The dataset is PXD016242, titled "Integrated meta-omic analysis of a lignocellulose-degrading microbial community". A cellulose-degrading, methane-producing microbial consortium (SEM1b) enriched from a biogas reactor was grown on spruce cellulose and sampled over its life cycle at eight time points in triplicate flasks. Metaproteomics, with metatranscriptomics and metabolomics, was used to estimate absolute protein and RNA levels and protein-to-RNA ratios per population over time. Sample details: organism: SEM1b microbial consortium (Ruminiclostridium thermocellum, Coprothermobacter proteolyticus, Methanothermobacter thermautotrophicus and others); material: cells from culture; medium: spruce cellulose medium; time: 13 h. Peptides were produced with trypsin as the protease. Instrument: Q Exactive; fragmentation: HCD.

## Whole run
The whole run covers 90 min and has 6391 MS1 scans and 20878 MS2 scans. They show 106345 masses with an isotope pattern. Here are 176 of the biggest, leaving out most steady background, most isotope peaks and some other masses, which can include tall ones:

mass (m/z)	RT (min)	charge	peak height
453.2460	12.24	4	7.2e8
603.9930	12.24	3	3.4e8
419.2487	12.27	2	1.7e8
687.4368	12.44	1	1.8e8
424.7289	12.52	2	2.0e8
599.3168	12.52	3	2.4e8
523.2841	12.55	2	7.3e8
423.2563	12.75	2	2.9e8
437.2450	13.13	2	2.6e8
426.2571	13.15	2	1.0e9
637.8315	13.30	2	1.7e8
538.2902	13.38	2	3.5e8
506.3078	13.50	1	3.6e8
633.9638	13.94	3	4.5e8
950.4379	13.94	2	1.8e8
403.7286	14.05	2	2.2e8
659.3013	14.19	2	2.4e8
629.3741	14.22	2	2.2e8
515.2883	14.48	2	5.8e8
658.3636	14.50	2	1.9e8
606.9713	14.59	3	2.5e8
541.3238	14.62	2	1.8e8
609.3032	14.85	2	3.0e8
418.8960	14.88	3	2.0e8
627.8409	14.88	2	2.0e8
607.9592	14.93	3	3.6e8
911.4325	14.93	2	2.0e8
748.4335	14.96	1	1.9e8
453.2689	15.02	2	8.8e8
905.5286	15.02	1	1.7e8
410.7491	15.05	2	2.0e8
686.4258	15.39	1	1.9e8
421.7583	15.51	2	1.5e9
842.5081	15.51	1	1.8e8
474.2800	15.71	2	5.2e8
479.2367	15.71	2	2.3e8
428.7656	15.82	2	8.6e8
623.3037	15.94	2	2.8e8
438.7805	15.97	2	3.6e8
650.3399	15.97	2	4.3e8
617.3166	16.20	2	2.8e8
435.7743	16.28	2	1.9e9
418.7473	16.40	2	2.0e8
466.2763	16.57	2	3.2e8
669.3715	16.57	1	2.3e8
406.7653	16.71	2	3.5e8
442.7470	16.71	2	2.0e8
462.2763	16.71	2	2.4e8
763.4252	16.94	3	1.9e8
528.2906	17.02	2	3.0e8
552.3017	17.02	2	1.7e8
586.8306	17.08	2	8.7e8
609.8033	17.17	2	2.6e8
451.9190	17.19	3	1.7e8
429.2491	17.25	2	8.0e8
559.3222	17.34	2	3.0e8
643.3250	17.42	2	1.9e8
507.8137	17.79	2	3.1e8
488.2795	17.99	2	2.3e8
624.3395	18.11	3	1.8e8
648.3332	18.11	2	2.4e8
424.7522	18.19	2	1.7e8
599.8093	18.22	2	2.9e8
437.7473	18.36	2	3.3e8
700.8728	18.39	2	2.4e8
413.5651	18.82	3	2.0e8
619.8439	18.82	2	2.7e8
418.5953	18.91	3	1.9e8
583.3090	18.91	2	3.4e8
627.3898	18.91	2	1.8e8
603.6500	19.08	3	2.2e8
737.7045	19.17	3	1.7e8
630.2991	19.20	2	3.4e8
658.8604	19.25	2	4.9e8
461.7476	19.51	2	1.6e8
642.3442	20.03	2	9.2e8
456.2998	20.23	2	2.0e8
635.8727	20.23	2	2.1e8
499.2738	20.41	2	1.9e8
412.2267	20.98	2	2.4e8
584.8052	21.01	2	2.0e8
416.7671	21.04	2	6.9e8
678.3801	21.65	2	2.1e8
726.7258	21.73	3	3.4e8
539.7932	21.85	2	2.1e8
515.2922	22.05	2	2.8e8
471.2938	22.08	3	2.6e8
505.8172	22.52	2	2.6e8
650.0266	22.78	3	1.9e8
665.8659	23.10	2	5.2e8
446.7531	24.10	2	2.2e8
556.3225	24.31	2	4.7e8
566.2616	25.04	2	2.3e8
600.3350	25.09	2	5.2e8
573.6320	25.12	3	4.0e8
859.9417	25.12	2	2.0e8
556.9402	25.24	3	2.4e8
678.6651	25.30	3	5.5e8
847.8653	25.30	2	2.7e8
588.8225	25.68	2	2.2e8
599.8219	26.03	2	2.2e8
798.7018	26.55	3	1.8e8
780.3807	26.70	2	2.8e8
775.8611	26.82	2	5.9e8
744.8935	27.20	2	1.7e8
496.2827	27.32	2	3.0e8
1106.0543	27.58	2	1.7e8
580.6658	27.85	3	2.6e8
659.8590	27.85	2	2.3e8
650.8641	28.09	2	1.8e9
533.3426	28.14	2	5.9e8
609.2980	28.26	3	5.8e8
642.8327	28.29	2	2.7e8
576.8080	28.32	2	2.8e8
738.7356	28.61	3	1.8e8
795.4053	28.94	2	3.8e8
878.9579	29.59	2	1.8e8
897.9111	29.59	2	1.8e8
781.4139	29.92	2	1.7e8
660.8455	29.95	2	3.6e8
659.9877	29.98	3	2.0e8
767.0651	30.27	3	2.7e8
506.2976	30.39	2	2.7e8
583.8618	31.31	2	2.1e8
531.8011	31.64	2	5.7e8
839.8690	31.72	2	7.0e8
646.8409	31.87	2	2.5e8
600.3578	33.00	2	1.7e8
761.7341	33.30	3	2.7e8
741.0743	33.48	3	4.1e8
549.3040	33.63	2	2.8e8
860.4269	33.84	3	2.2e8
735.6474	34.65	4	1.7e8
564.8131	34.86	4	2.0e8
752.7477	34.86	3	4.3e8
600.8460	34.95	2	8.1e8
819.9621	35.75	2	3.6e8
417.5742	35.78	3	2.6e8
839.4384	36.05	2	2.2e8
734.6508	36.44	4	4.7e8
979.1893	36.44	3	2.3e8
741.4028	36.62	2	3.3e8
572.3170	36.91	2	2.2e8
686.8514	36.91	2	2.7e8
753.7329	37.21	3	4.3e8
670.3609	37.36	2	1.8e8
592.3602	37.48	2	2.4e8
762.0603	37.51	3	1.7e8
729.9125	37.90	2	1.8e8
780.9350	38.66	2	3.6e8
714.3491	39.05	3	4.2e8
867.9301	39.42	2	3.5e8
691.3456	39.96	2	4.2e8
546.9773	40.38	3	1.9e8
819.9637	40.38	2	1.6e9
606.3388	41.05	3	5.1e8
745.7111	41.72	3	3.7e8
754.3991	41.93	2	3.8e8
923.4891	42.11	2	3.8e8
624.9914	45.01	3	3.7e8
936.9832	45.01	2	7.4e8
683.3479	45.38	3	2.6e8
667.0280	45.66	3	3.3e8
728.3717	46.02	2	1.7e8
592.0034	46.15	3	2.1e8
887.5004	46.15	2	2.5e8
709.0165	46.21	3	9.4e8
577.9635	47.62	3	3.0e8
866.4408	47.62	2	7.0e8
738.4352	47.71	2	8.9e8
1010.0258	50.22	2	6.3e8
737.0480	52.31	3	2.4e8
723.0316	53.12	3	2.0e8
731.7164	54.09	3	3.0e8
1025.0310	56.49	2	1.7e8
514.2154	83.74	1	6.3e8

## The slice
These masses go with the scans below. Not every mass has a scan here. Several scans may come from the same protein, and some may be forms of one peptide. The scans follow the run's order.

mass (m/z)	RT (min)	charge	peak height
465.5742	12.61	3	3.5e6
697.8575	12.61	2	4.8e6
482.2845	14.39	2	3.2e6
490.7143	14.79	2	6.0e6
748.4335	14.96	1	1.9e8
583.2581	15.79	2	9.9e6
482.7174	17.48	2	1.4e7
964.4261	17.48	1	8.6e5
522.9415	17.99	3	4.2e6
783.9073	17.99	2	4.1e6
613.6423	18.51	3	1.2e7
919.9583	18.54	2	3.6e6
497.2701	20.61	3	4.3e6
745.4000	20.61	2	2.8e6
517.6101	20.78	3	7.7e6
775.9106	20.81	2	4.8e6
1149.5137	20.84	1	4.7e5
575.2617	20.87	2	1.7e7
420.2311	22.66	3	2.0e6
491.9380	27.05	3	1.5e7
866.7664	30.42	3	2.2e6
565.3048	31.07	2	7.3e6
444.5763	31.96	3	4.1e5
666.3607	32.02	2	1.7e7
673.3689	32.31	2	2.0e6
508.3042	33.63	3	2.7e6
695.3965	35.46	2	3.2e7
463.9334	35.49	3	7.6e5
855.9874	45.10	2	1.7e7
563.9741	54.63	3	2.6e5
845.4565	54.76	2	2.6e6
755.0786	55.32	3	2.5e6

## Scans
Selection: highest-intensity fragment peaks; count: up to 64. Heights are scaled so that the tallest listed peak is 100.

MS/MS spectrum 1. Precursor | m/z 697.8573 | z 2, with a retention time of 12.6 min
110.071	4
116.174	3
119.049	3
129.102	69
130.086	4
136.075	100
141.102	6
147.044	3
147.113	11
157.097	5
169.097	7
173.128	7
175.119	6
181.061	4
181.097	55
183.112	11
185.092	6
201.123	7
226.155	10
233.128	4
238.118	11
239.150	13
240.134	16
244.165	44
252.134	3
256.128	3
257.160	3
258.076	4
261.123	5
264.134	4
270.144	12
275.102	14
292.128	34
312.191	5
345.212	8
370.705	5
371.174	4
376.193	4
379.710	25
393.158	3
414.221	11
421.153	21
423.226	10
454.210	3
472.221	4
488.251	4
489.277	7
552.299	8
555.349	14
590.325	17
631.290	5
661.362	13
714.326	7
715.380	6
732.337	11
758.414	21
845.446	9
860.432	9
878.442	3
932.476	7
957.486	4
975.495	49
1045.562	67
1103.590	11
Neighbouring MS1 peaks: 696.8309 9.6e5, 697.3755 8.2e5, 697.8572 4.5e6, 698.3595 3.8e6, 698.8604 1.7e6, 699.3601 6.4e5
Call: YQKPYC(cam)PLTPK (prob. 0.90)
Source protein: Acetylornithine aminotransferase (argD, A3DGK8, Acetivibrio thermocellus)
Annotation:
147.113	y1
244.165	y2
345.212	y3
555.349	y5
715.380	y6
878.442	y7
975.495	y8
488.251	y8^2+
1103.590	y9
552.299	y9^2+
292.128	b2
129.102	y1-H2O
130.086	y1-NH3
226.155	y2-H2O
860.432	y7-H2O
957.486	y8-H2O
275.102	b2-NH3
264.134	a2
312.191	PLT internal
371.174	C(cam)PL internal
421.153	PYC(cam) internal
472.221	C(cam)PLT internal
631.290	PYC(cam)PL internal
732.337	PYC(cam)PLT internal
136.075	immonium Y

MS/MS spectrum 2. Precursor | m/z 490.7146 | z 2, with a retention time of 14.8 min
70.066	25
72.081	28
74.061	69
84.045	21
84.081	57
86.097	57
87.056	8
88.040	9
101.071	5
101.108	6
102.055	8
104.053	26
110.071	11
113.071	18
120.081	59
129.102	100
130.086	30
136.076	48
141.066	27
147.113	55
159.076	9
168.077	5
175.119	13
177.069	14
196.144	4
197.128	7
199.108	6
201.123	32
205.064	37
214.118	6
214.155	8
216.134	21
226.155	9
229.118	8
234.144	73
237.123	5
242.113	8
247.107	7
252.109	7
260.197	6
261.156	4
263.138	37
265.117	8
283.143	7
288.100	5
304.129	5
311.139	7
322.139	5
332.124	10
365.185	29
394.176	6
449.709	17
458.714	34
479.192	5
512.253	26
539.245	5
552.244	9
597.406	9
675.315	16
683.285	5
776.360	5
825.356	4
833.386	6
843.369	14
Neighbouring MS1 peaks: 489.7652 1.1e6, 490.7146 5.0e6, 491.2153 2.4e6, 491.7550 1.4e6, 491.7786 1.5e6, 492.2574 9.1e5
Call: M(ox)GTYFMSK (prob. 0.99)
Source protein: Acetylornithine aminotransferase (argD, A3DGK8, Acetivibrio thermocellus)
Annotation:
147.113	y1
234.144	y2
365.185	y3
512.253	y4
675.315	y5
776.360	y6
833.386	y7
205.064	b2
129.102	y1-H2O
130.086	y1-NH3
216.134	y2-H2O
141.066	b2-CH4SO
242.113	b3-CH4SO
288.100	b3-H2O
552.244	b5-CH4SO
683.285	b6-CH4SO
177.069	a2
458.714	parent-CH4SO^2+
304.129	GTY-H2O internal
322.139	GTY internal
74.061	immonium T
84.081	immonium K-NH3
101.108	immonium K
104.053	immonium M
120.081	immonium F
136.076	immonium Y

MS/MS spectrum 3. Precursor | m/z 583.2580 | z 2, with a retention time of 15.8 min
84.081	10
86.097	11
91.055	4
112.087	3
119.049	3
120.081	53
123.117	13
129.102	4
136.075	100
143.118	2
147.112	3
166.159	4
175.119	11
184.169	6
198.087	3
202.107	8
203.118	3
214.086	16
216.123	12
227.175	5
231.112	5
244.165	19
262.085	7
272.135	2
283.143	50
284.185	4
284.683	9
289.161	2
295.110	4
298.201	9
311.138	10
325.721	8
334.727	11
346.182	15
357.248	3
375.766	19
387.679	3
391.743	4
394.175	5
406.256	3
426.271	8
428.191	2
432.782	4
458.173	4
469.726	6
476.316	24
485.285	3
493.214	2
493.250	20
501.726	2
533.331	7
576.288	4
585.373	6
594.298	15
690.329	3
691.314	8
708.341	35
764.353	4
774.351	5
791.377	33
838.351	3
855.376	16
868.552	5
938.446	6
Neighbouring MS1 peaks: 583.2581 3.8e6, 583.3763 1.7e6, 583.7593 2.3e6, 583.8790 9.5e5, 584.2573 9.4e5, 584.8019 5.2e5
Call: YFM(ox)NTFGNR (prob. 0.99)
Source protein: Acetylornithine aminotransferase (argD, A3DGK8, Acetivibrio thermocellus)
Annotation:
175.119	y1
289.161	y2
346.182	y3
493.250	y4
594.298	y5
708.341	y6
855.376	y7
428.191	y7^2+
501.726	y8^2+
311.138	b2
458.173	b3
272.135	y2-NH3
576.288	y5-H2O
690.329	y6-H2O
691.314	y6-NH3
791.377	y7-CH4SO
838.351	y7-NH3
938.446	y8-CH4SO
469.726	y8-CH4SO^2+
493.214	y8-NH3^2+
394.175	b3-CH4SO
283.143	a2
262.085	M(ox)N internal
295.110	FM(ox) internal
112.087	immonium R-NH3
120.081	immonium F
136.075	immonium Y

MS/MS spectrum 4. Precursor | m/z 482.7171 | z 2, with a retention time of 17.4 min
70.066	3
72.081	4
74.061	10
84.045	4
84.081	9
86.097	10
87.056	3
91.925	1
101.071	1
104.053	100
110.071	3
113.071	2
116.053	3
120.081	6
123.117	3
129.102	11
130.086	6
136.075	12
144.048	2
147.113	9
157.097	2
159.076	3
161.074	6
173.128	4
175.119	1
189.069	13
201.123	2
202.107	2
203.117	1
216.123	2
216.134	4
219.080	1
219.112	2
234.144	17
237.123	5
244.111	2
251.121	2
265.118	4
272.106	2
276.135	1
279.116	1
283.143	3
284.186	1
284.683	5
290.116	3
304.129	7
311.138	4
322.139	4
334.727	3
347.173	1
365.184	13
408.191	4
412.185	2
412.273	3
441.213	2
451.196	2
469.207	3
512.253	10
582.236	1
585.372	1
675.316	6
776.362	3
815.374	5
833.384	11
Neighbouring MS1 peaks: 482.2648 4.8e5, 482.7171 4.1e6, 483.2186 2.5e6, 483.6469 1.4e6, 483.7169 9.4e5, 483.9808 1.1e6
Compared with scan 2, the neutral mass is about 16.00 Da lighter. Shared peaks include that scan's y1, y2, y3, y4, y5, y6 and y7. Shifted by that mass: that scan's b2 to 189.069.
Call: MGTYFMSK (prob. 0.99)
Source protein: Acetylornithine aminotransferase (argD, A3DGK8, Acetivibrio thermocellus)
Annotation:
147.113	y1
234.144	y2
365.184	y3
512.253	y4
675.316	y5
776.362	y6
833.384	y7
189.069	b2
290.116	b3
129.102	y1-H2O
130.086	y1-NH3
216.134	y2-H2O
347.173	y3-H2O
815.374	y7-H2O
408.191	y7-H2O^2+
272.106	b3-H2O
582.236	b5-H2O
161.074	a2
159.076	GT internal
219.080	MS internal
237.123	TY-CO internal
251.121	FM-CO internal
265.118	TY internal
279.116	FM internal
283.143	YF-CO internal
304.129	GTY-H2O internal
311.138	YF internal
322.139	GTY internal
412.185	TYF internal
469.207	GTYF internal
74.061	immonium T
84.081	immonium K-NH3
104.053	immonium M
120.081	immonium F
136.075	immonium Y

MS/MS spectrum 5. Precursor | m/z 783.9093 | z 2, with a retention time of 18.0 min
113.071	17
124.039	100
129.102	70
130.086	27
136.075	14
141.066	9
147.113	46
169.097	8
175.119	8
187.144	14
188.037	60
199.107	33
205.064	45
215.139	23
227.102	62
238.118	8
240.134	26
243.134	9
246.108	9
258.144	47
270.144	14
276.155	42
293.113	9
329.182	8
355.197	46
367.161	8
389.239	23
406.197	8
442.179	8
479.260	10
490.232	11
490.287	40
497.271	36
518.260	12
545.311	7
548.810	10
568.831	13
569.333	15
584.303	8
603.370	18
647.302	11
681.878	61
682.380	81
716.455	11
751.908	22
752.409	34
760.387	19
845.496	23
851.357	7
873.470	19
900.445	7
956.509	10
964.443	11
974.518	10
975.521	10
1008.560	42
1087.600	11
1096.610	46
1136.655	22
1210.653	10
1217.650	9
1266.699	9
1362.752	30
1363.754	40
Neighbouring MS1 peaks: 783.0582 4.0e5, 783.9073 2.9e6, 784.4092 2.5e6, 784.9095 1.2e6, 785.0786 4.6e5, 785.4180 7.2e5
Call: GM(ox)PEKYEIITLEK (prob. 0.99)
Source protein: Acetylornithine aminotransferase (argD, A3DGK8, Acetivibrio thermocellus)
Annotation:
147.113	y1
276.155	y2
389.239	y3
490.287	y4
603.370	y5
716.455	y6
845.496	y7
1008.560	y8
1136.655	y9
568.831	y9^2+
1362.752	y11
681.878	y11^2+
205.064	b2
851.357	b7
964.443	b8
129.102	y1-H2O
130.086	y1-NH3
258.144	y2-H2O
141.066	b2-CH4SO
238.118	b3-CH4SO
367.161	b4-CH4SO
900.445	b8-CH4SO
751.908	parent-CH4SO^2+
355.197	PEK internal
406.197	YEI internal
518.260	PEKY internal
647.302	PEKYE internal
760.387	PEKYEI internal
136.075	immonium Y
569.333	y9^2+ isotope
682.380	y11^2+ isotope
752.409	parent-CH4SO^2+ isotope
1363.754	y11 isotope

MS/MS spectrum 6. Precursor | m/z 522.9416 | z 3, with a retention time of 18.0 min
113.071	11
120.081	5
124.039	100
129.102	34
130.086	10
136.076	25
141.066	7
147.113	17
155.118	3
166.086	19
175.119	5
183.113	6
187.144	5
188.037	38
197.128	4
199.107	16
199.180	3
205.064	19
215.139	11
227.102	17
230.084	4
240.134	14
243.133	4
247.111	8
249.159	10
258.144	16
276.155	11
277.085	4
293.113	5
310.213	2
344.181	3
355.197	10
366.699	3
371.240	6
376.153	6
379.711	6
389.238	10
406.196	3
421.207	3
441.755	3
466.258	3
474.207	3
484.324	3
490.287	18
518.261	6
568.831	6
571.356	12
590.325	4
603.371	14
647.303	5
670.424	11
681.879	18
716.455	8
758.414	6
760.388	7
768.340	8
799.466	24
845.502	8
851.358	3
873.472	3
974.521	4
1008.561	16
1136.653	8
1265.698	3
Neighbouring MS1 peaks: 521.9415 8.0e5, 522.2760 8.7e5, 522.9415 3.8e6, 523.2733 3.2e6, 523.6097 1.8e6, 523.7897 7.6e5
The same neutral mass as scan 5, in a different charge state and at about the same time. The peaks in common include scan 5's y4, y5, y6, y7, y8, y9, y9^2+ and y11^2+.
Call: GM(ox)PEKYEIITLEK (prob. 0.99)
Source protein: Acetylornithine aminotransferase (argD, A3DGK8, Acetivibrio thermocellus)
Annotation:
147.113	y1
276.155	y2
389.238	y3
490.287	y4
603.371	y5
716.455	y6
845.502	y7
1008.561	y8
1136.653	y9
568.831	y9^2+
1265.698	y10
681.879	y11^2+
205.064	b2
851.358	b7
129.102	y1-H2O
130.086	y1-NH3
258.144	y2-H2O
141.066	b2-CH4SO
344.181	TLE internal
355.197	PEK internal
406.196	YEI internal
421.207	EKY internal
518.261	PEKY internal
647.303	PEKYE internal
760.388	PEKYEI internal
136.076	immonium Y

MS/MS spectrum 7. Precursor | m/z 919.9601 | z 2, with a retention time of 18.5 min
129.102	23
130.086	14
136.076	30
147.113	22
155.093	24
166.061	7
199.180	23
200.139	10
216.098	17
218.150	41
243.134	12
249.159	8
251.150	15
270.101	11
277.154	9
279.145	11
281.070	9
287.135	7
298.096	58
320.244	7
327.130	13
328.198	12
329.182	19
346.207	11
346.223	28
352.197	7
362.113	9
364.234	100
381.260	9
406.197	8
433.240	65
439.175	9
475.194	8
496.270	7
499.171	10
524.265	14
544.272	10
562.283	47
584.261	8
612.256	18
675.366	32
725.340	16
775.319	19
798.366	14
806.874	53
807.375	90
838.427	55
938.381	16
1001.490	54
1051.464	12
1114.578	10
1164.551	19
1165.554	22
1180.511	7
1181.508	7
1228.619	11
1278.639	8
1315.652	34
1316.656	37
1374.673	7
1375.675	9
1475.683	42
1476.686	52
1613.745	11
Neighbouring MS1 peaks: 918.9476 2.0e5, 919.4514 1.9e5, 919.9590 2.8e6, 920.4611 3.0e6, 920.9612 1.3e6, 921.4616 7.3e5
Call: LIHC(cam)SNLYYIESQAK (prob. 0.99)
Source protein: Acetylornithine aminotransferase (argD, A3DGK8, Acetivibrio thermocellus)
Annotation:
147.113	y1
218.150	y2
346.207	y3
433.240	y4
562.283	y5
675.366	y6
1114.578	y9
1228.619	y10
1315.652	y11
1475.683	y12
806.874	y13^2+
364.234	b3
524.265	b4
725.340	b6
838.427	b7
1001.490	b8
1164.551	b9
129.102	y1-H2O
130.086	y1-NH3
200.139	y2-H2O
328.198	y3-H2O
329.182	y3-NH3
544.272	y5-H2O
798.366	y13-NH3^2+
346.223	b3-H2O
1476.686	b12-NH3
199.180	a2
496.270	a4
216.098	SQ internal
243.134	IE internal
249.159	LY-CO internal
251.150	IH internal
270.101	HC(cam)-CO internal
277.154	LY internal
287.135	SQA internal
298.096	HC(cam) internal
362.113	C(cam)SN internal
406.197	YIE internal
475.194	C(cam)SNL internal
499.171	HC(cam)SN internal
136.076	immonium Y
807.375	y13^2+ isotope
1165.554	b9 isotope
1316.656	y11 isotope

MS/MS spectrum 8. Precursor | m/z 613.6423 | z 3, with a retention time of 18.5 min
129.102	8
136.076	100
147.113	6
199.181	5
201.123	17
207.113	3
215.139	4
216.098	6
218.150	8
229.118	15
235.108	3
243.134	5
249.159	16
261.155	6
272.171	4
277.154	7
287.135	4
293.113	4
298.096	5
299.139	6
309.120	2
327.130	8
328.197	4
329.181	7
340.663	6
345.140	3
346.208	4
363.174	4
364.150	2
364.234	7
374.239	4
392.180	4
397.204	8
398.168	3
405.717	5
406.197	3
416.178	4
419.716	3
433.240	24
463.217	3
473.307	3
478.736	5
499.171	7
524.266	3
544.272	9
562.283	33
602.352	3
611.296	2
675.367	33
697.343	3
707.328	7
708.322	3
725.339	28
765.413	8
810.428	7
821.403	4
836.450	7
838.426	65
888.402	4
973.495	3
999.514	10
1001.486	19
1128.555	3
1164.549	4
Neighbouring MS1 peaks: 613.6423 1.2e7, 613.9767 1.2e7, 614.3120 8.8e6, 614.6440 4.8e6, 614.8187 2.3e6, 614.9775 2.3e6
Same neutral mass as scan 7, in a different charge state and at about the same time. Recurring here: that scan's b8, b9, y1, y2, y3, y4, y5 and y6.
Call: LIHC(cam)SNLYYIESQAK (prob. 0.99)
Source protein: Acetylornithine aminotransferase (argD, A3DGK8, Acetivibrio thermocellus)
Annotation:
147.113	y1
218.150	y2
346.208	y3
433.240	y4
562.283	y5
675.367	y6
364.234	b3
524.266	b4
611.296	b5
725.339	b6
363.174	b6^2+
838.426	b7
419.716	b7^2+
1001.486	b8
1164.549	b9
129.102	y1-H2O
201.123	y2-NH3
328.197	y3-H2O
329.181	y3-NH3
544.272	y5-H2O
707.328	b6-H2O
821.403	b7-NH3
199.181	a2
697.343	a6
810.428	a7
973.495	a8
215.139	IE-CO internal
216.098	SQ internal
243.134	IE internal
249.159	LY-CO internal
277.154	LY internal
287.135	SQA internal
298.096	HC(cam) internal
327.130	ESQ-H2O internal
345.140	ESQ internal
406.197	YIE internal
416.178	ESQA internal
499.171	HC(cam)SN internal
136.076	immonium Y

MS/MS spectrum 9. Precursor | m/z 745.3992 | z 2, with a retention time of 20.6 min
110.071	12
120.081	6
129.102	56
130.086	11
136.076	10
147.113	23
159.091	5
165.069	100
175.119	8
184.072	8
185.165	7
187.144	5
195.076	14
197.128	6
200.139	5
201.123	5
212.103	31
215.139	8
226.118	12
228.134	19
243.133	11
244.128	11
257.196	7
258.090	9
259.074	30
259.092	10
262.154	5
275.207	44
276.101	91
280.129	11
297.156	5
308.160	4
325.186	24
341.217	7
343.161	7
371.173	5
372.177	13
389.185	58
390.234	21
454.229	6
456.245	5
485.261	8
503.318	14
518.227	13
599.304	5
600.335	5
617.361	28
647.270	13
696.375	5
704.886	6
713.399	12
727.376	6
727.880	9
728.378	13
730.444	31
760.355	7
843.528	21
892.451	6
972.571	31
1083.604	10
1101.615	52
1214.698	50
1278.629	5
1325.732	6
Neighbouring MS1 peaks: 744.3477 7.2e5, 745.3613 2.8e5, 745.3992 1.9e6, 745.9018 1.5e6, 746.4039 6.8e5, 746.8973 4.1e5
Call: M(ox)QLEEIINLDKK (prob. 0.99)
Source protein: Acetylornithine aminotransferase (argD, A3DGK8, Acetivibrio thermocellus)
Annotation:
147.113	y1
275.207	y2
390.234	y3
503.318	y4
617.361	y5
730.444	y6
843.528	y7
972.571	y8
1101.615	y9
1214.698	y10
276.101	b2
389.185	b3
518.227	b4
647.270	b5
760.355	b6
129.102	y1-H2O
130.086	y1-NH3
257.196	y2-H2O
600.335	y5-NH3
1083.604	y9-H2O
1325.732	y11-NH3
212.103	b2-CH4SO
258.090	b2-H2O
259.074	b2-NH3
325.186	b3-CH4SO
371.173	b3-H2O
454.229	b4-CH4SO
713.399	parent-CH4SO^2+
200.139	IN-CO internal
215.139	LE-CO internal
228.134	IN internal
243.133	LE internal
244.128	DK internal
259.092	EE internal
341.217	IIN internal
343.161	NLD internal
372.177	LEE internal
456.245	INLD internal
485.261	LEEI internal

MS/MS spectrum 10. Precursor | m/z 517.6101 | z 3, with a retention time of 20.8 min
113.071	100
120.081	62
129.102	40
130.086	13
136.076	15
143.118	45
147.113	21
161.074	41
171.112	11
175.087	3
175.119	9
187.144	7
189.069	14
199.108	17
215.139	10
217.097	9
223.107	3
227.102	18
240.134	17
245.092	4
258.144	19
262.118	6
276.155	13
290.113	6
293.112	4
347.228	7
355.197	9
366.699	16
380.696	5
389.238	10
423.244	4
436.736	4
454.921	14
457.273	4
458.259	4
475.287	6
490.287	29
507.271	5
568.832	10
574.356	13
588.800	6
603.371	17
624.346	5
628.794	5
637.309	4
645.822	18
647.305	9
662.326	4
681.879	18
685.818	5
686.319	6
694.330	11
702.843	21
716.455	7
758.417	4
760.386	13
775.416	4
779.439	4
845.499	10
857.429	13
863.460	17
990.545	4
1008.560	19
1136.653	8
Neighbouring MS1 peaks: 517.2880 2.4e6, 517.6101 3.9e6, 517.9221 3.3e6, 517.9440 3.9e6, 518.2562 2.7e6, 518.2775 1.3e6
Against scan 6, the neutral mass is about 15.99 Da lighter. Recurring here: that scan's y4, y5, y6, y7, y8, y9, y9^2+ and y11^2+. Moved by the same mass: that scan's b2 to 189.069.
Call: GMPEKYEIITLEK (prob. 0.99)
Source protein: Acetylornithine aminotransferase (argD, A3DGK8, Acetivibrio thermocellus)
Annotation:
147.113	y1
276.155	y2
389.238	y3
490.287	y4
603.371	y5
716.455	y6
845.499	y7
1008.560	y8
1136.653	y9
568.832	y9^2+
681.879	y11^2+
454.921	y11^3+
189.069	b2
129.102	y1-H2O
130.086	y1-NH3
258.144	y2-H2O
990.545	y8-H2O
624.346	y10-H2O^2+
161.074	a2
355.197	PEK internal
647.305	PEKYE internal
760.386	PEKYEI internal
136.076	immonium Y

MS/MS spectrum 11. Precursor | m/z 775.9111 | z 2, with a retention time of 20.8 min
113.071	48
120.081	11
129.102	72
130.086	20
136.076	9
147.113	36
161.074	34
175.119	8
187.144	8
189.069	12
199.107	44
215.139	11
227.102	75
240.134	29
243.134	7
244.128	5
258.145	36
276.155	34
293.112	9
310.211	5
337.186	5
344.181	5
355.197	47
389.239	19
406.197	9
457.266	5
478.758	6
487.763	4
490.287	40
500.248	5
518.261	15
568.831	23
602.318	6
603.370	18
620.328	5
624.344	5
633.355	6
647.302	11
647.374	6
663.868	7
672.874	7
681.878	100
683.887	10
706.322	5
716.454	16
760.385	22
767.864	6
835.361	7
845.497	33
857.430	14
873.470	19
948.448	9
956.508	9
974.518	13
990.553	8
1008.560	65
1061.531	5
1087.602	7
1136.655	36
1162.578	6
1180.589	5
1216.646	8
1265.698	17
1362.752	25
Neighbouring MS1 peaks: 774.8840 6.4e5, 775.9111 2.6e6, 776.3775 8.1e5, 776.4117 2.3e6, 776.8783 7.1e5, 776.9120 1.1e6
Same neutral mass as scan 10, at another charge and at about the same time. Recurring here: that scan's y4, y5, y6, y7, y8, y9, y9^2+ and y11^2+.
Call: GMPEKYEIITLEK (prob. 0.99)
Source protein: Acetylornithine aminotransferase (argD, A3DGK8, Acetivibrio thermocellus)
Annotation:
147.113	y1
276.155	y2
389.239	y3
490.287	y4
603.370	y5
716.454	y6
845.497	y7
1008.560	y8
1136.655	y9
568.831	y9^2+
1265.698	y10
633.355	y10^2+
1362.752	y11
681.878	y11^2+
189.069	b2
706.322	b6
835.361	b7
948.448	b8
1061.531	b9
1162.578	b10
129.102	y1-H2O
130.086	y1-NH3
258.145	y2-H2O
990.553	y8-H2O
624.344	y10-H2O^2+
672.874	y11-H2O^2+
161.074	a2
187.144	IT-CO internal
199.107	PE-CO internal
215.139	IT internal
227.102	PE internal
243.134	EI internal
293.112	YE internal
337.186	PEK-H2O internal
344.181	TLE internal
355.197	PEK internal
406.197	YEI internal
457.266	EIIT internal
518.261	PEKY internal
647.302	PEKYE internal
760.385	PEKYEI internal
136.076	immonium Y

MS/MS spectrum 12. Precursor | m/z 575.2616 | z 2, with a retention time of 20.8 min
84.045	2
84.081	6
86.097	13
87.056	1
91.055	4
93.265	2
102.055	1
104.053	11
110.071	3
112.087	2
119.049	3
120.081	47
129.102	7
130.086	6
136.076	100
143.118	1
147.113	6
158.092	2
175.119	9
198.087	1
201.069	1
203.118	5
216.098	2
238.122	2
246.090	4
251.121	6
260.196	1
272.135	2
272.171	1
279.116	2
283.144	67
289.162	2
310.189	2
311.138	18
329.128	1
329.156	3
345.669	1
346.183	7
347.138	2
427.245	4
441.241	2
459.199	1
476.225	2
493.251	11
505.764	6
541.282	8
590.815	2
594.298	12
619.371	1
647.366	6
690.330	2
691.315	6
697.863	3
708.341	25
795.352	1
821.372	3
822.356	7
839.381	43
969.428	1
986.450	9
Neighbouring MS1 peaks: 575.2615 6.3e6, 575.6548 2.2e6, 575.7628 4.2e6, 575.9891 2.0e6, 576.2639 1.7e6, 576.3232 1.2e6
Relative to scan 3, the neutral mass is about 15.99 Da lighter. The peaks in common include scan 3's b2, y1, y2, y3, y4, y5 and y6. Moved by the same mass: scan 3's y7 to 839.381.
Call: YFMNTFGNR (prob. 0.99)
Source protein: Acetylornithine aminotransferase (argD, A3DGK8, Acetivibrio thermocellus)
Annotation:
175.119	y1
289.162	y2
346.183	y3
493.251	y4
594.298	y5
708.341	y6
839.381	y7
986.450	y8
311.138	b2
158.092	y1-NH3
272.135	y2-NH3
329.156	y3-NH3
476.225	y4-NH3
690.330	y6-H2O
691.315	y6-NH3
345.669	y6-H2O^2+
821.372	y7-H2O
822.356	y7-NH3
969.428	y8-NH3
283.144	a2
198.087	NT-H2O internal
216.098	NT internal
246.090	MN internal
251.121	FM-CO internal
279.116	FM internal
329.128	MNT-H2O internal
347.138	MNT internal
87.056	immonium N
104.053	immonium M
112.087	immonium R-NH3
120.081	immonium F
136.076	immonium Y

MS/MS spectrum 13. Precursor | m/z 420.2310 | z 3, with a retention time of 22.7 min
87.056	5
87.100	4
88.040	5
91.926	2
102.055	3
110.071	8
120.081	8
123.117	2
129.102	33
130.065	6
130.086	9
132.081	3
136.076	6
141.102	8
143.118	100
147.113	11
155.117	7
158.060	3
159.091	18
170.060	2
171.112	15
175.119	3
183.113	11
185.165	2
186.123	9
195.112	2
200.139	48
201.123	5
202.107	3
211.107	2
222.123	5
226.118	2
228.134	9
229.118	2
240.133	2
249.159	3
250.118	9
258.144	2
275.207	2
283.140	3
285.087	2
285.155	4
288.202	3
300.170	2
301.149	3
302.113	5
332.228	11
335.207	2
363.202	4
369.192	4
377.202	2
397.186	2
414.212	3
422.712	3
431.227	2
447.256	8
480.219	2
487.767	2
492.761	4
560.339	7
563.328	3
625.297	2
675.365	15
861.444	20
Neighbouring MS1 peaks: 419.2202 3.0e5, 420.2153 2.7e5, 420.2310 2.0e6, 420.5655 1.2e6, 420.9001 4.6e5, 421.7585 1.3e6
Call: GINLWDIN(deam)GKK (prob. 0.99)
Source protein: Acetylornithine aminotransferase (argD, A3DGK8, Acetivibrio thermocellus)
Annotation:
147.113	y1
275.207	y2
332.228	y3
447.256	y4
560.339	y5
675.365	y6
861.444	y7
431.227	y7^2+
487.767	y8^2+
171.112	b2
285.155	b3
129.102	y1-H2O
130.086	y1-NH3
422.712	y7-NH3^2+
143.118	a2
186.123	GK internal
200.139	IN-CO internal
201.123	DI-CO internal
228.134	IN internal
229.118	DI internal
300.170	LW internal
301.149	N(deam)GK internal
302.113	WD internal
414.212	NLW internal
87.056	immonium N
88.040	immonium D
159.091	immonium W

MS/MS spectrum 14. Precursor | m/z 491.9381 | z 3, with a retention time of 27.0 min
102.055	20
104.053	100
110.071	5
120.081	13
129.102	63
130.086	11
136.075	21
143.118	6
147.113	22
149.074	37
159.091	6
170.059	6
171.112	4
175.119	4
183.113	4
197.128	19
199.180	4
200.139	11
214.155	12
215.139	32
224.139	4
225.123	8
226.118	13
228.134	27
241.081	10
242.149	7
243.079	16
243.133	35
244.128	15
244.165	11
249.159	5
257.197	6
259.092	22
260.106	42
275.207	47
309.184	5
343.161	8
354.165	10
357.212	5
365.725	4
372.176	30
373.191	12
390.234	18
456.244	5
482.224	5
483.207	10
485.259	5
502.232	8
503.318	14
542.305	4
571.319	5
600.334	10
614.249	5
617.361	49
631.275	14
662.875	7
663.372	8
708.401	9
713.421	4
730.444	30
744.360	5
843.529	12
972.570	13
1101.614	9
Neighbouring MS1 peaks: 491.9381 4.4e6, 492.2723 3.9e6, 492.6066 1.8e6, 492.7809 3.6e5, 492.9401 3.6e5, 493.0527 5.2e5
Against scan 9, this peptide measures about 15.99 Da lighter. Shared peaks include scan 9's y2, y3, y4, y5, y6, y7, y8 and y9. Moved by the same mass: scan 9's b2 to 260.106, b3 to 373.191, b4 to 502.232, b5 to 631.275, b6 to 744.360.
Call: MQLEEIINLDKK (prob. 0.99)
Source protein: Acetylornithine aminotransferase (argD, A3DGK8, Acetivibrio thermocellus)
Annotation:
147.113	y1
275.207	y2
390.234	y3
503.318	y4
617.361	y5
309.184	y5^2+
730.444	y6
365.725	y6^2+
843.529	y7
972.570	y8
1101.614	y9
260.106	b2
373.191	b3
502.232	b4
631.275	b5
744.360	b6
129.102	y1-H2O
130.086	y1-NH3
257.197	y2-H2O
600.334	y5-NH3
713.421	y6-NH3
357.212	y6-NH3^2+
542.305	y9-H2O^2+
662.875	y11-H2O^2+
663.372	y11-NH3^2+
243.079	b2-NH3
614.249	b5-NH3
200.139	IN-CO internal
214.155	QL-CO internal
215.139	LE-CO internal
225.123	LE-H2O internal
228.134	IN internal
241.081	EE-H2O internal
242.149	QL internal
243.133	LE internal
244.128	DK internal
259.092	EE internal
343.161	NLD internal
354.165	LEE-H2O internal
372.176	LEE internal
456.244	INLD internal
485.259	LEEI internal
102.055	immonium E
104.053	immonium M

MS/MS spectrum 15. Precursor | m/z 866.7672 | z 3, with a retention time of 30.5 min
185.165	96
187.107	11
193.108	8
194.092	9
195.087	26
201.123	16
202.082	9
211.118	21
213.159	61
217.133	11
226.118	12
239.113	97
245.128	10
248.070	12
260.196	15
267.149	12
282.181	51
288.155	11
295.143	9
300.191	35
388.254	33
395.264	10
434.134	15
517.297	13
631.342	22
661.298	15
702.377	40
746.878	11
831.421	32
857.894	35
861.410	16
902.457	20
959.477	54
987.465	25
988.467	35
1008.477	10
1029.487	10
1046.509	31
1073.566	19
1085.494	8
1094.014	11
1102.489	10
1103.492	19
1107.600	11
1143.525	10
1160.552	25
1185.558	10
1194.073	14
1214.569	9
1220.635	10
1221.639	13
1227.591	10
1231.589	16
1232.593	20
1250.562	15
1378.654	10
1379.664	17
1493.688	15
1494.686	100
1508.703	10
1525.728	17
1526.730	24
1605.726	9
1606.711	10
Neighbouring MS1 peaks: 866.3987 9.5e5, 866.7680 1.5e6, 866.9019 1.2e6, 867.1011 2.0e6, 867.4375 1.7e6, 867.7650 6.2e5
Call: LVSISC(cam)ADKVFFANSGAEANEGAIK (prob. 0.99)
Source protein: Acetylornithine aminotransferase (argD, A3DGK8, Acetivibrio thermocellus)
Annotation:
260.196	y2
388.254	y4
517.297	y5
631.342	y6
702.377	y7
831.421	y8
902.457	y9
959.477	y10
1046.509	y11
1160.552	y12
1231.589	y13
1378.654	y14
1525.728	y15
213.159	b2
300.191	b3
1073.566	b10
1220.635	b11
1029.487	y11-NH3
1143.525	y12-NH3
1214.569	y13-NH3
1508.703	y15-NH3
282.181	b3-H2O
395.264	b4-H2O
185.165	a2
187.107	VS internal
201.123	SI internal
202.082	NS internal
248.070	SC(cam) internal
267.149	FF-CO internal
288.155	SIS internal
295.143	FF internal
434.134	SC(cam)AD internal
1221.639	b11 isotope
1232.593	y13 isotope
1526.730	y15 isotope

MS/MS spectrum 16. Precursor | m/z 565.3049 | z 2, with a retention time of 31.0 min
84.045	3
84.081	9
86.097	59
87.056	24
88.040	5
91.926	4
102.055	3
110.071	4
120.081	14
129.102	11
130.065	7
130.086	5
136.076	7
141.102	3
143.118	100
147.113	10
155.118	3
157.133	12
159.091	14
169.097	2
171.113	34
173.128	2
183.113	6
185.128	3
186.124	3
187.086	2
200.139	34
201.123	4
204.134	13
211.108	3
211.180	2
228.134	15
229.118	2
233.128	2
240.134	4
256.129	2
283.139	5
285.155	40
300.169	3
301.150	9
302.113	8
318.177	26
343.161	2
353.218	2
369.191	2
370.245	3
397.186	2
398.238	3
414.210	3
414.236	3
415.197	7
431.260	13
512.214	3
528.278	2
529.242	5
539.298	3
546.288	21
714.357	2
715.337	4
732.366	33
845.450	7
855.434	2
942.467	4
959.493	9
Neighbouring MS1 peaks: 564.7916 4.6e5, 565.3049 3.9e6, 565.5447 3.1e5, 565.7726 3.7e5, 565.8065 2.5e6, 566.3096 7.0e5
Against scan 13, the neutral mass is about 129.08 Da lighter. Shared peaks include scan 13's b2, b3 and y1. Shifted by that mass: that scan's y4 to 318.177 (y3 here), y5 to 431.260 (y4 here), y6 to 546.288 (y5 here), y7 to 732.366 (y6 here).
Call: GINLWDINGK (prob. 0.99)
Source protein: Acetylornithine aminotransferase (argD, A3DGK8, Acetivibrio thermocellus)
Annotation:
147.113	y1
204.134	y2
318.177	y3
431.260	y4
546.288	y5
732.366	y6
845.450	y7
959.493	y8
171.113	b2
285.155	b3
398.238	b4
129.102	y1-H2O
130.086	y1-NH3
186.124	y2-H2O
301.150	y3-NH3
414.236	y4-NH3
528.278	y5-H2O
714.357	y6-H2O
715.337	y6-NH3
942.467	y8-NH3
143.118	a2
370.245	a4
200.139	IN-CO internal
201.123	DI-CO internal
228.134	IN internal
229.118	DI internal
300.169	LW internal
302.113	WD internal
343.161	DIN internal
414.210	NLW internal
415.197	LWD internal
529.242	NLWD internal
84.081	immonium K-NH3
86.097	immonium L/I
87.056	immonium N
88.040	immonium D
159.091	immonium W

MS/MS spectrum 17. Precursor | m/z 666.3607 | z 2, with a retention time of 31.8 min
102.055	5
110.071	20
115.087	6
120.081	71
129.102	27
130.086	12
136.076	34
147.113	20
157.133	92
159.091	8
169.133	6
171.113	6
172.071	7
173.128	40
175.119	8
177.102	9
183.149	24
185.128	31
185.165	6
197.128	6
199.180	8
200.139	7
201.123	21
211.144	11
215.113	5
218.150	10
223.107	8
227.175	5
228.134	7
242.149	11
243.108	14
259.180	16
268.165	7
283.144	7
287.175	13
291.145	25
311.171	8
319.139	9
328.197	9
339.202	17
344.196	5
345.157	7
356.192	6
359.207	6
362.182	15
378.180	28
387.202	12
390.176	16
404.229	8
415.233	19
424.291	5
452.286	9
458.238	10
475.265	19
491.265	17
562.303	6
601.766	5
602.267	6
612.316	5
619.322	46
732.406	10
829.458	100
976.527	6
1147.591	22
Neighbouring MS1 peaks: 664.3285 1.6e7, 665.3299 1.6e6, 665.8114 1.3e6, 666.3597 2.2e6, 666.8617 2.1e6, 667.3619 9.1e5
Call: ALGGGFPIGALC(cam)AK (prob. 0.99)
Source protein: Acetylornithine aminotransferase (argD, A3DGK8, Acetivibrio thermocellus)
Annotation:
147.113	y1
218.150	y2
378.180	y3
491.265	y4
562.303	y5
619.322	y6
732.406	y7
829.458	y8
415.233	y8^2+
976.527	y9
1147.591	y12
185.128	b2
242.149	b3
356.192	b5
129.102	y1-H2O
130.086	y1-NH3
200.139	y2-H2O
201.123	y2-NH3
157.133	a2
328.197	a5
171.113	LG internal
172.071	GGG internal
183.149	PI-CO internal
211.144	PI internal
228.134	LGG internal
268.165	PIG internal
319.139	GGGF internal
339.202	PIGA internal
345.157	ALC(cam) internal
452.286	PIGAL internal
612.316	PIGALC(cam) internal
120.081	immonium F

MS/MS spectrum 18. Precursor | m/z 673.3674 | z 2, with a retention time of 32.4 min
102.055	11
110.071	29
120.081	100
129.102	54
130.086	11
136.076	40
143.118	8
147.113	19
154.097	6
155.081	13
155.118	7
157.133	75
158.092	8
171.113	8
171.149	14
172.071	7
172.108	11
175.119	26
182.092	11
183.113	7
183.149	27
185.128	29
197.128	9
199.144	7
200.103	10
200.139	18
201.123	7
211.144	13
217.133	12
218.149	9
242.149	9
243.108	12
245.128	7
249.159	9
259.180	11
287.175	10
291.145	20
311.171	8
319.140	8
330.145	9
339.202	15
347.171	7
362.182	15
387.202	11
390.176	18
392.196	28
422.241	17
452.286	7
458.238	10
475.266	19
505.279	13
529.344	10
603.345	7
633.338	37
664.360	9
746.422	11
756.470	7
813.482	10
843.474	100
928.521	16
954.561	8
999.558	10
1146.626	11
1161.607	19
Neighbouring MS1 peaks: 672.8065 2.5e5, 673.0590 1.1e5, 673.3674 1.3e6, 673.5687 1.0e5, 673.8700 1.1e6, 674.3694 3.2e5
Compared with scan 17, this peptide measures about 14.01 Da heavier. Recurring here: that scan's b2, b3, y1 and y2. Moved by the same mass: that scan's y3 to 392.196, y4 to 505.279, y6 to 633.338, y7 to 746.422, y8 to 843.474.
Call: ALGGGFPIGALC(pam)AK (prob. 0.90)
Source protein: Acetylornithine aminotransferase (argD, A3DGK8, Acetivibrio thermocellus)
Annotation:
147.113	y1
218.149	y2
392.196	y3
505.279	y4
633.338	y6
746.422	y7
843.474	y8
422.241	y8^2+
1161.607	y12
185.128	b2
242.149	b3
129.102	y1-H2O
130.086	y1-NH3
200.139	y2-H2O
201.123	y2-NH3
157.133	a2
664.360	parent-H2O^2+
143.118	LG-CO internal
171.113	LG internal
172.071	GGG internal
183.149	PI-CO internal
211.144	PI internal
217.133	FP-CO internal
245.128	FP internal
319.140	GGGF internal
339.202	PIGA internal
452.286	PIGAL internal
120.081	immonium F

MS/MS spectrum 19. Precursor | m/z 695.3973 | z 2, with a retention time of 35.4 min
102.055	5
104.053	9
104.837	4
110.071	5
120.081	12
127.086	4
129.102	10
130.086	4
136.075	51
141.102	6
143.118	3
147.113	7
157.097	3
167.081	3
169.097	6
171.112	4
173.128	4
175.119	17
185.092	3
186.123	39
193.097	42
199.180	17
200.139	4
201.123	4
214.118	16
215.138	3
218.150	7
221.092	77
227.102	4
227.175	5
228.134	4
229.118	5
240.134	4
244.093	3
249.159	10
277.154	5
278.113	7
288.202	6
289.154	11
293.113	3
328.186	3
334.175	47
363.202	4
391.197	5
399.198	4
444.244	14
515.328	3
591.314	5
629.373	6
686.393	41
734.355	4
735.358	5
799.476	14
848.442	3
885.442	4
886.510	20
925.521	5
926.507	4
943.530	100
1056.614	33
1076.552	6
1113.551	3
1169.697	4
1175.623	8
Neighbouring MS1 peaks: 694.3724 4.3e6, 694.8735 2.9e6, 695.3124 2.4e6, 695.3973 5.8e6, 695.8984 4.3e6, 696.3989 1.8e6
Call: GYLIGSIGNNILR (prob. 0.99)
Source protein: Acetylornithine aminotransferase (argD, A3DGK8, Acetivibrio thermocellus)
Annotation:
175.119	y1
288.202	y2
515.328	y4
629.373	y5
686.393	y6
799.476	y7
886.510	y8
943.530	y9
1056.614	y10
1169.697	y11
221.092	b2
334.175	b3
591.314	b6
925.521	y9-H2O
926.507	y9-NH3
193.097	a2
143.118	IG-CO internal
171.112	IG internal
173.128	SI-CO internal
199.180	LI-CO internal
200.139	NI-CO internal
201.123	SI internal
227.175	LI internal
228.134	NI internal
249.159	YL-CO internal
277.154	YL internal
399.198	IGNN internal
136.075	immonium Y

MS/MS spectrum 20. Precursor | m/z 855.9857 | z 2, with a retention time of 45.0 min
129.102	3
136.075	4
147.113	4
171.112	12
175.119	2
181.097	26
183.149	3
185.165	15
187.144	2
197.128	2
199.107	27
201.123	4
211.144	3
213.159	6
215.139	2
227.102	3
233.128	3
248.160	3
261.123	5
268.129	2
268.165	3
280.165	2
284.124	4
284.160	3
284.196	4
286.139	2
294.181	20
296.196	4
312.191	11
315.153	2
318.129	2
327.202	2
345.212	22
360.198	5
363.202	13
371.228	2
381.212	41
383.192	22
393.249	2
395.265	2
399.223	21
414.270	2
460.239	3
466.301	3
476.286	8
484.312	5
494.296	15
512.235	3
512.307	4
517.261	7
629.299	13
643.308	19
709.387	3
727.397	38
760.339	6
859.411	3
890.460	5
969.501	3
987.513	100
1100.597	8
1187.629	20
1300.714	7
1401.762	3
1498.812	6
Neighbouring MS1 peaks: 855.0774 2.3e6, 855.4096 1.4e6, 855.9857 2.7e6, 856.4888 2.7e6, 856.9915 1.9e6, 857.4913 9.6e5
Call: none found

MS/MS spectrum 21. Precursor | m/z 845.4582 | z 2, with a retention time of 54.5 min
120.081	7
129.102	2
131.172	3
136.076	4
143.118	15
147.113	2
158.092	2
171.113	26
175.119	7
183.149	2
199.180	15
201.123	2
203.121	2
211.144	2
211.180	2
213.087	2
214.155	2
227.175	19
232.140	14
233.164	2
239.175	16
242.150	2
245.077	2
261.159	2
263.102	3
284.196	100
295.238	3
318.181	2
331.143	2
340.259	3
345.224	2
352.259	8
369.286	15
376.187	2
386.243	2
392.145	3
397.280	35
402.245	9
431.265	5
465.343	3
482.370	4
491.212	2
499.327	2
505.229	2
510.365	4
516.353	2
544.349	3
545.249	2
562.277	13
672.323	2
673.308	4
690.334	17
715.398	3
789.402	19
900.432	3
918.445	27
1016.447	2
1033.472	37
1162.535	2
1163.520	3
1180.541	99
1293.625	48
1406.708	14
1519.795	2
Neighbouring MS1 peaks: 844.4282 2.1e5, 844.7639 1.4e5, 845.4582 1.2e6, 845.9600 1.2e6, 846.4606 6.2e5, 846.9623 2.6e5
Call: GILLIFDEVQC(cam)GLGR (prob. 0.90)
Source protein: Acetylornithine aminotransferase (argD, A3DGK8, Acetivibrio thermocellus)
Annotation:
175.119	y1
232.140	y2
345.224	y3
402.245	y4
562.277	y5
690.334	y6
789.402	y7
918.445	y8
1033.472	y9
1180.541	y10
1293.625	y11
1406.708	y12
1519.795	y13
171.113	b2
284.196	b3
397.280	b4
510.365	b5
158.092	y1-NH3
545.249	y5-NH3
673.308	y6-NH3
900.432	y8-H2O
1016.447	y9-NH3
1162.535	y10-H2O
1163.520	y10-NH3
143.118	a2
369.286	a4
482.370	a5
199.180	IL-CO internal
227.175	IL internal
233.164	IF-CO internal
245.077	DE internal
261.159	IF internal
263.102	FD internal
331.143	C(cam)GL internal
340.259	ILL internal
376.187	IFD internal
392.145	FDE internal
491.212	FDEV internal
505.229	IFDE internal
120.081	immonium F

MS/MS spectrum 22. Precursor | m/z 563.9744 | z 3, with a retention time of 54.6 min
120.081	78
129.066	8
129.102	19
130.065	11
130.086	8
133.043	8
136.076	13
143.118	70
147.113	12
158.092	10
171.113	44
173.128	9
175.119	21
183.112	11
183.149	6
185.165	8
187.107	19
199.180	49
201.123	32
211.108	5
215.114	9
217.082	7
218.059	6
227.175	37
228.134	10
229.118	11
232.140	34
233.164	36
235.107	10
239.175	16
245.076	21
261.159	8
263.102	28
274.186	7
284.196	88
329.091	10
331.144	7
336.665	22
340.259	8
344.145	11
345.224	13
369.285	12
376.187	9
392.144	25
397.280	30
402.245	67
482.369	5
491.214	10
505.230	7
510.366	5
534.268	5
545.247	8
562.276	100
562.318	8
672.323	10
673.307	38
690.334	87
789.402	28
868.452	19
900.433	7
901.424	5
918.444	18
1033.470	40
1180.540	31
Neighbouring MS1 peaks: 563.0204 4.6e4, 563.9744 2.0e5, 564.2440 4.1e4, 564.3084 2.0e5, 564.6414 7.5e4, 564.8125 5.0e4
The same neutral mass as scan 21, in a different charge state and at about the same time. Shared peaks include that scan's y3, y4, y5, y6, y7, y8, y9 and y10.
Call: GILLIFDEVQC(cam)GLGR (prob. 0.90)
Source protein: Acetylornithine aminotransferase (argD, A3DGK8, Acetivibrio thermocellus)
Annotation:
175.119	y1
232.140	y2
345.224	y3
402.245	y4
562.276	y5
690.334	y6
789.402	y7
918.444	y8
1033.470	y9
1180.540	y10
171.113	b2
284.196	b3
397.280	b4
510.366	b5
158.092	y1-NH3
215.114	y2-NH3
545.247	y5-NH3
673.307	y6-NH3
900.433	y8-H2O
901.424	y8-NH3
143.118	a2
369.285	a4
482.369	a5
199.180	IL-CO internal
201.123	EV-CO internal
211.108	EV-H2O internal
217.082	DE-CO internal
218.059	C(cam)G internal
227.175	IL internal
228.134	VQ internal
229.118	EV internal
233.164	IF-CO internal
235.107	FD-CO internal
245.076	DE internal
261.159	IF internal
263.102	FD internal
331.144	C(cam)GL internal
340.259	ILL internal
344.145	DEV internal
376.187	IFD internal
392.144	FDE internal
491.214	FDEV internal
505.230	IFDE internal
120.081	immonium F
133.043	immonium C(cam)

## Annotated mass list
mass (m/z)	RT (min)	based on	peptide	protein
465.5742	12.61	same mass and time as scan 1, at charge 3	YQKPYC(cam)PLTPK	argD
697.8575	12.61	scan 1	YQKPYC(cam)PLTPK	argD
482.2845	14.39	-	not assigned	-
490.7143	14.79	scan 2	M(ox)GTYFMSK	argD
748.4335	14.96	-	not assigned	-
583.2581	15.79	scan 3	YFM(ox)NTFGNR	argD
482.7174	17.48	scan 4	MGTYFMSK	argD
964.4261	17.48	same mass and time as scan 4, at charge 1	MGTYFMSK	argD
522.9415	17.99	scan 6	GM(ox)PEKYEIITLEK	argD
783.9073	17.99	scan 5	GM(ox)PEKYEIITLEK	argD
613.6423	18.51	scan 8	LIHC(cam)SNLYYIESQAK	argD
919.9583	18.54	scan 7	LIHC(cam)SNLYYIESQAK	argD
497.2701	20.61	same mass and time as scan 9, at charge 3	M(ox)QLEEIINLDKK	argD
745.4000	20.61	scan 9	M(ox)QLEEIINLDKK	argD
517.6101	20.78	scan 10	GMPEKYEIITLEK	argD
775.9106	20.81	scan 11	GMPEKYEIITLEK	argD
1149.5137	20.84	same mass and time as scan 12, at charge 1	YFMNTFGNR	argD
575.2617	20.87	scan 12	YFMNTFGNR	argD
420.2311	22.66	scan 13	GINLWDIN(deam)GKK	argD
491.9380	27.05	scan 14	MQLEEIINLDKK	argD
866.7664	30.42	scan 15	LVSISC(cam)ADKVFFANSGAEANEGAIK	argD
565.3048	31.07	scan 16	GINLWDINGK	argD
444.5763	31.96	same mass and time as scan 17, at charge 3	ALGGGFPIGALC(cam)AK	argD
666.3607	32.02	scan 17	ALGGGFPIGALC(cam)AK	argD
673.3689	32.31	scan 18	ALGGGFPIGALC(pam)AK	argD
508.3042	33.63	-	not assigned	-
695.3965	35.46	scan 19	GYLIGSIGNNILR	argD
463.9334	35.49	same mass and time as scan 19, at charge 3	GYLIGSIGNNILR	argD
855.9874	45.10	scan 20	not assigned	-
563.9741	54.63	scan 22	GILLIFDEVQC(cam)GLGR	argD
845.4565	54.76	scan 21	GILLIFDEVQC(cam)GLGR	argD
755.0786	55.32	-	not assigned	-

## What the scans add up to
- Scans 1, 2, 3, 4, 5, 6, 7, 8, 9, 10, 11, 12, 13, 14, 15, 16, 17, 18, 19, 21 and 22: 12 peptides of Acetylornithine aminotransferase (argD, A3DGK8, Acetivibrio thermocellus). These scans cover residues 1-21, 31-41, 72-86, 91-115, 125-137, 155-165, 218-232, 254-267, 312-319 and 360-372 of its 400 residues.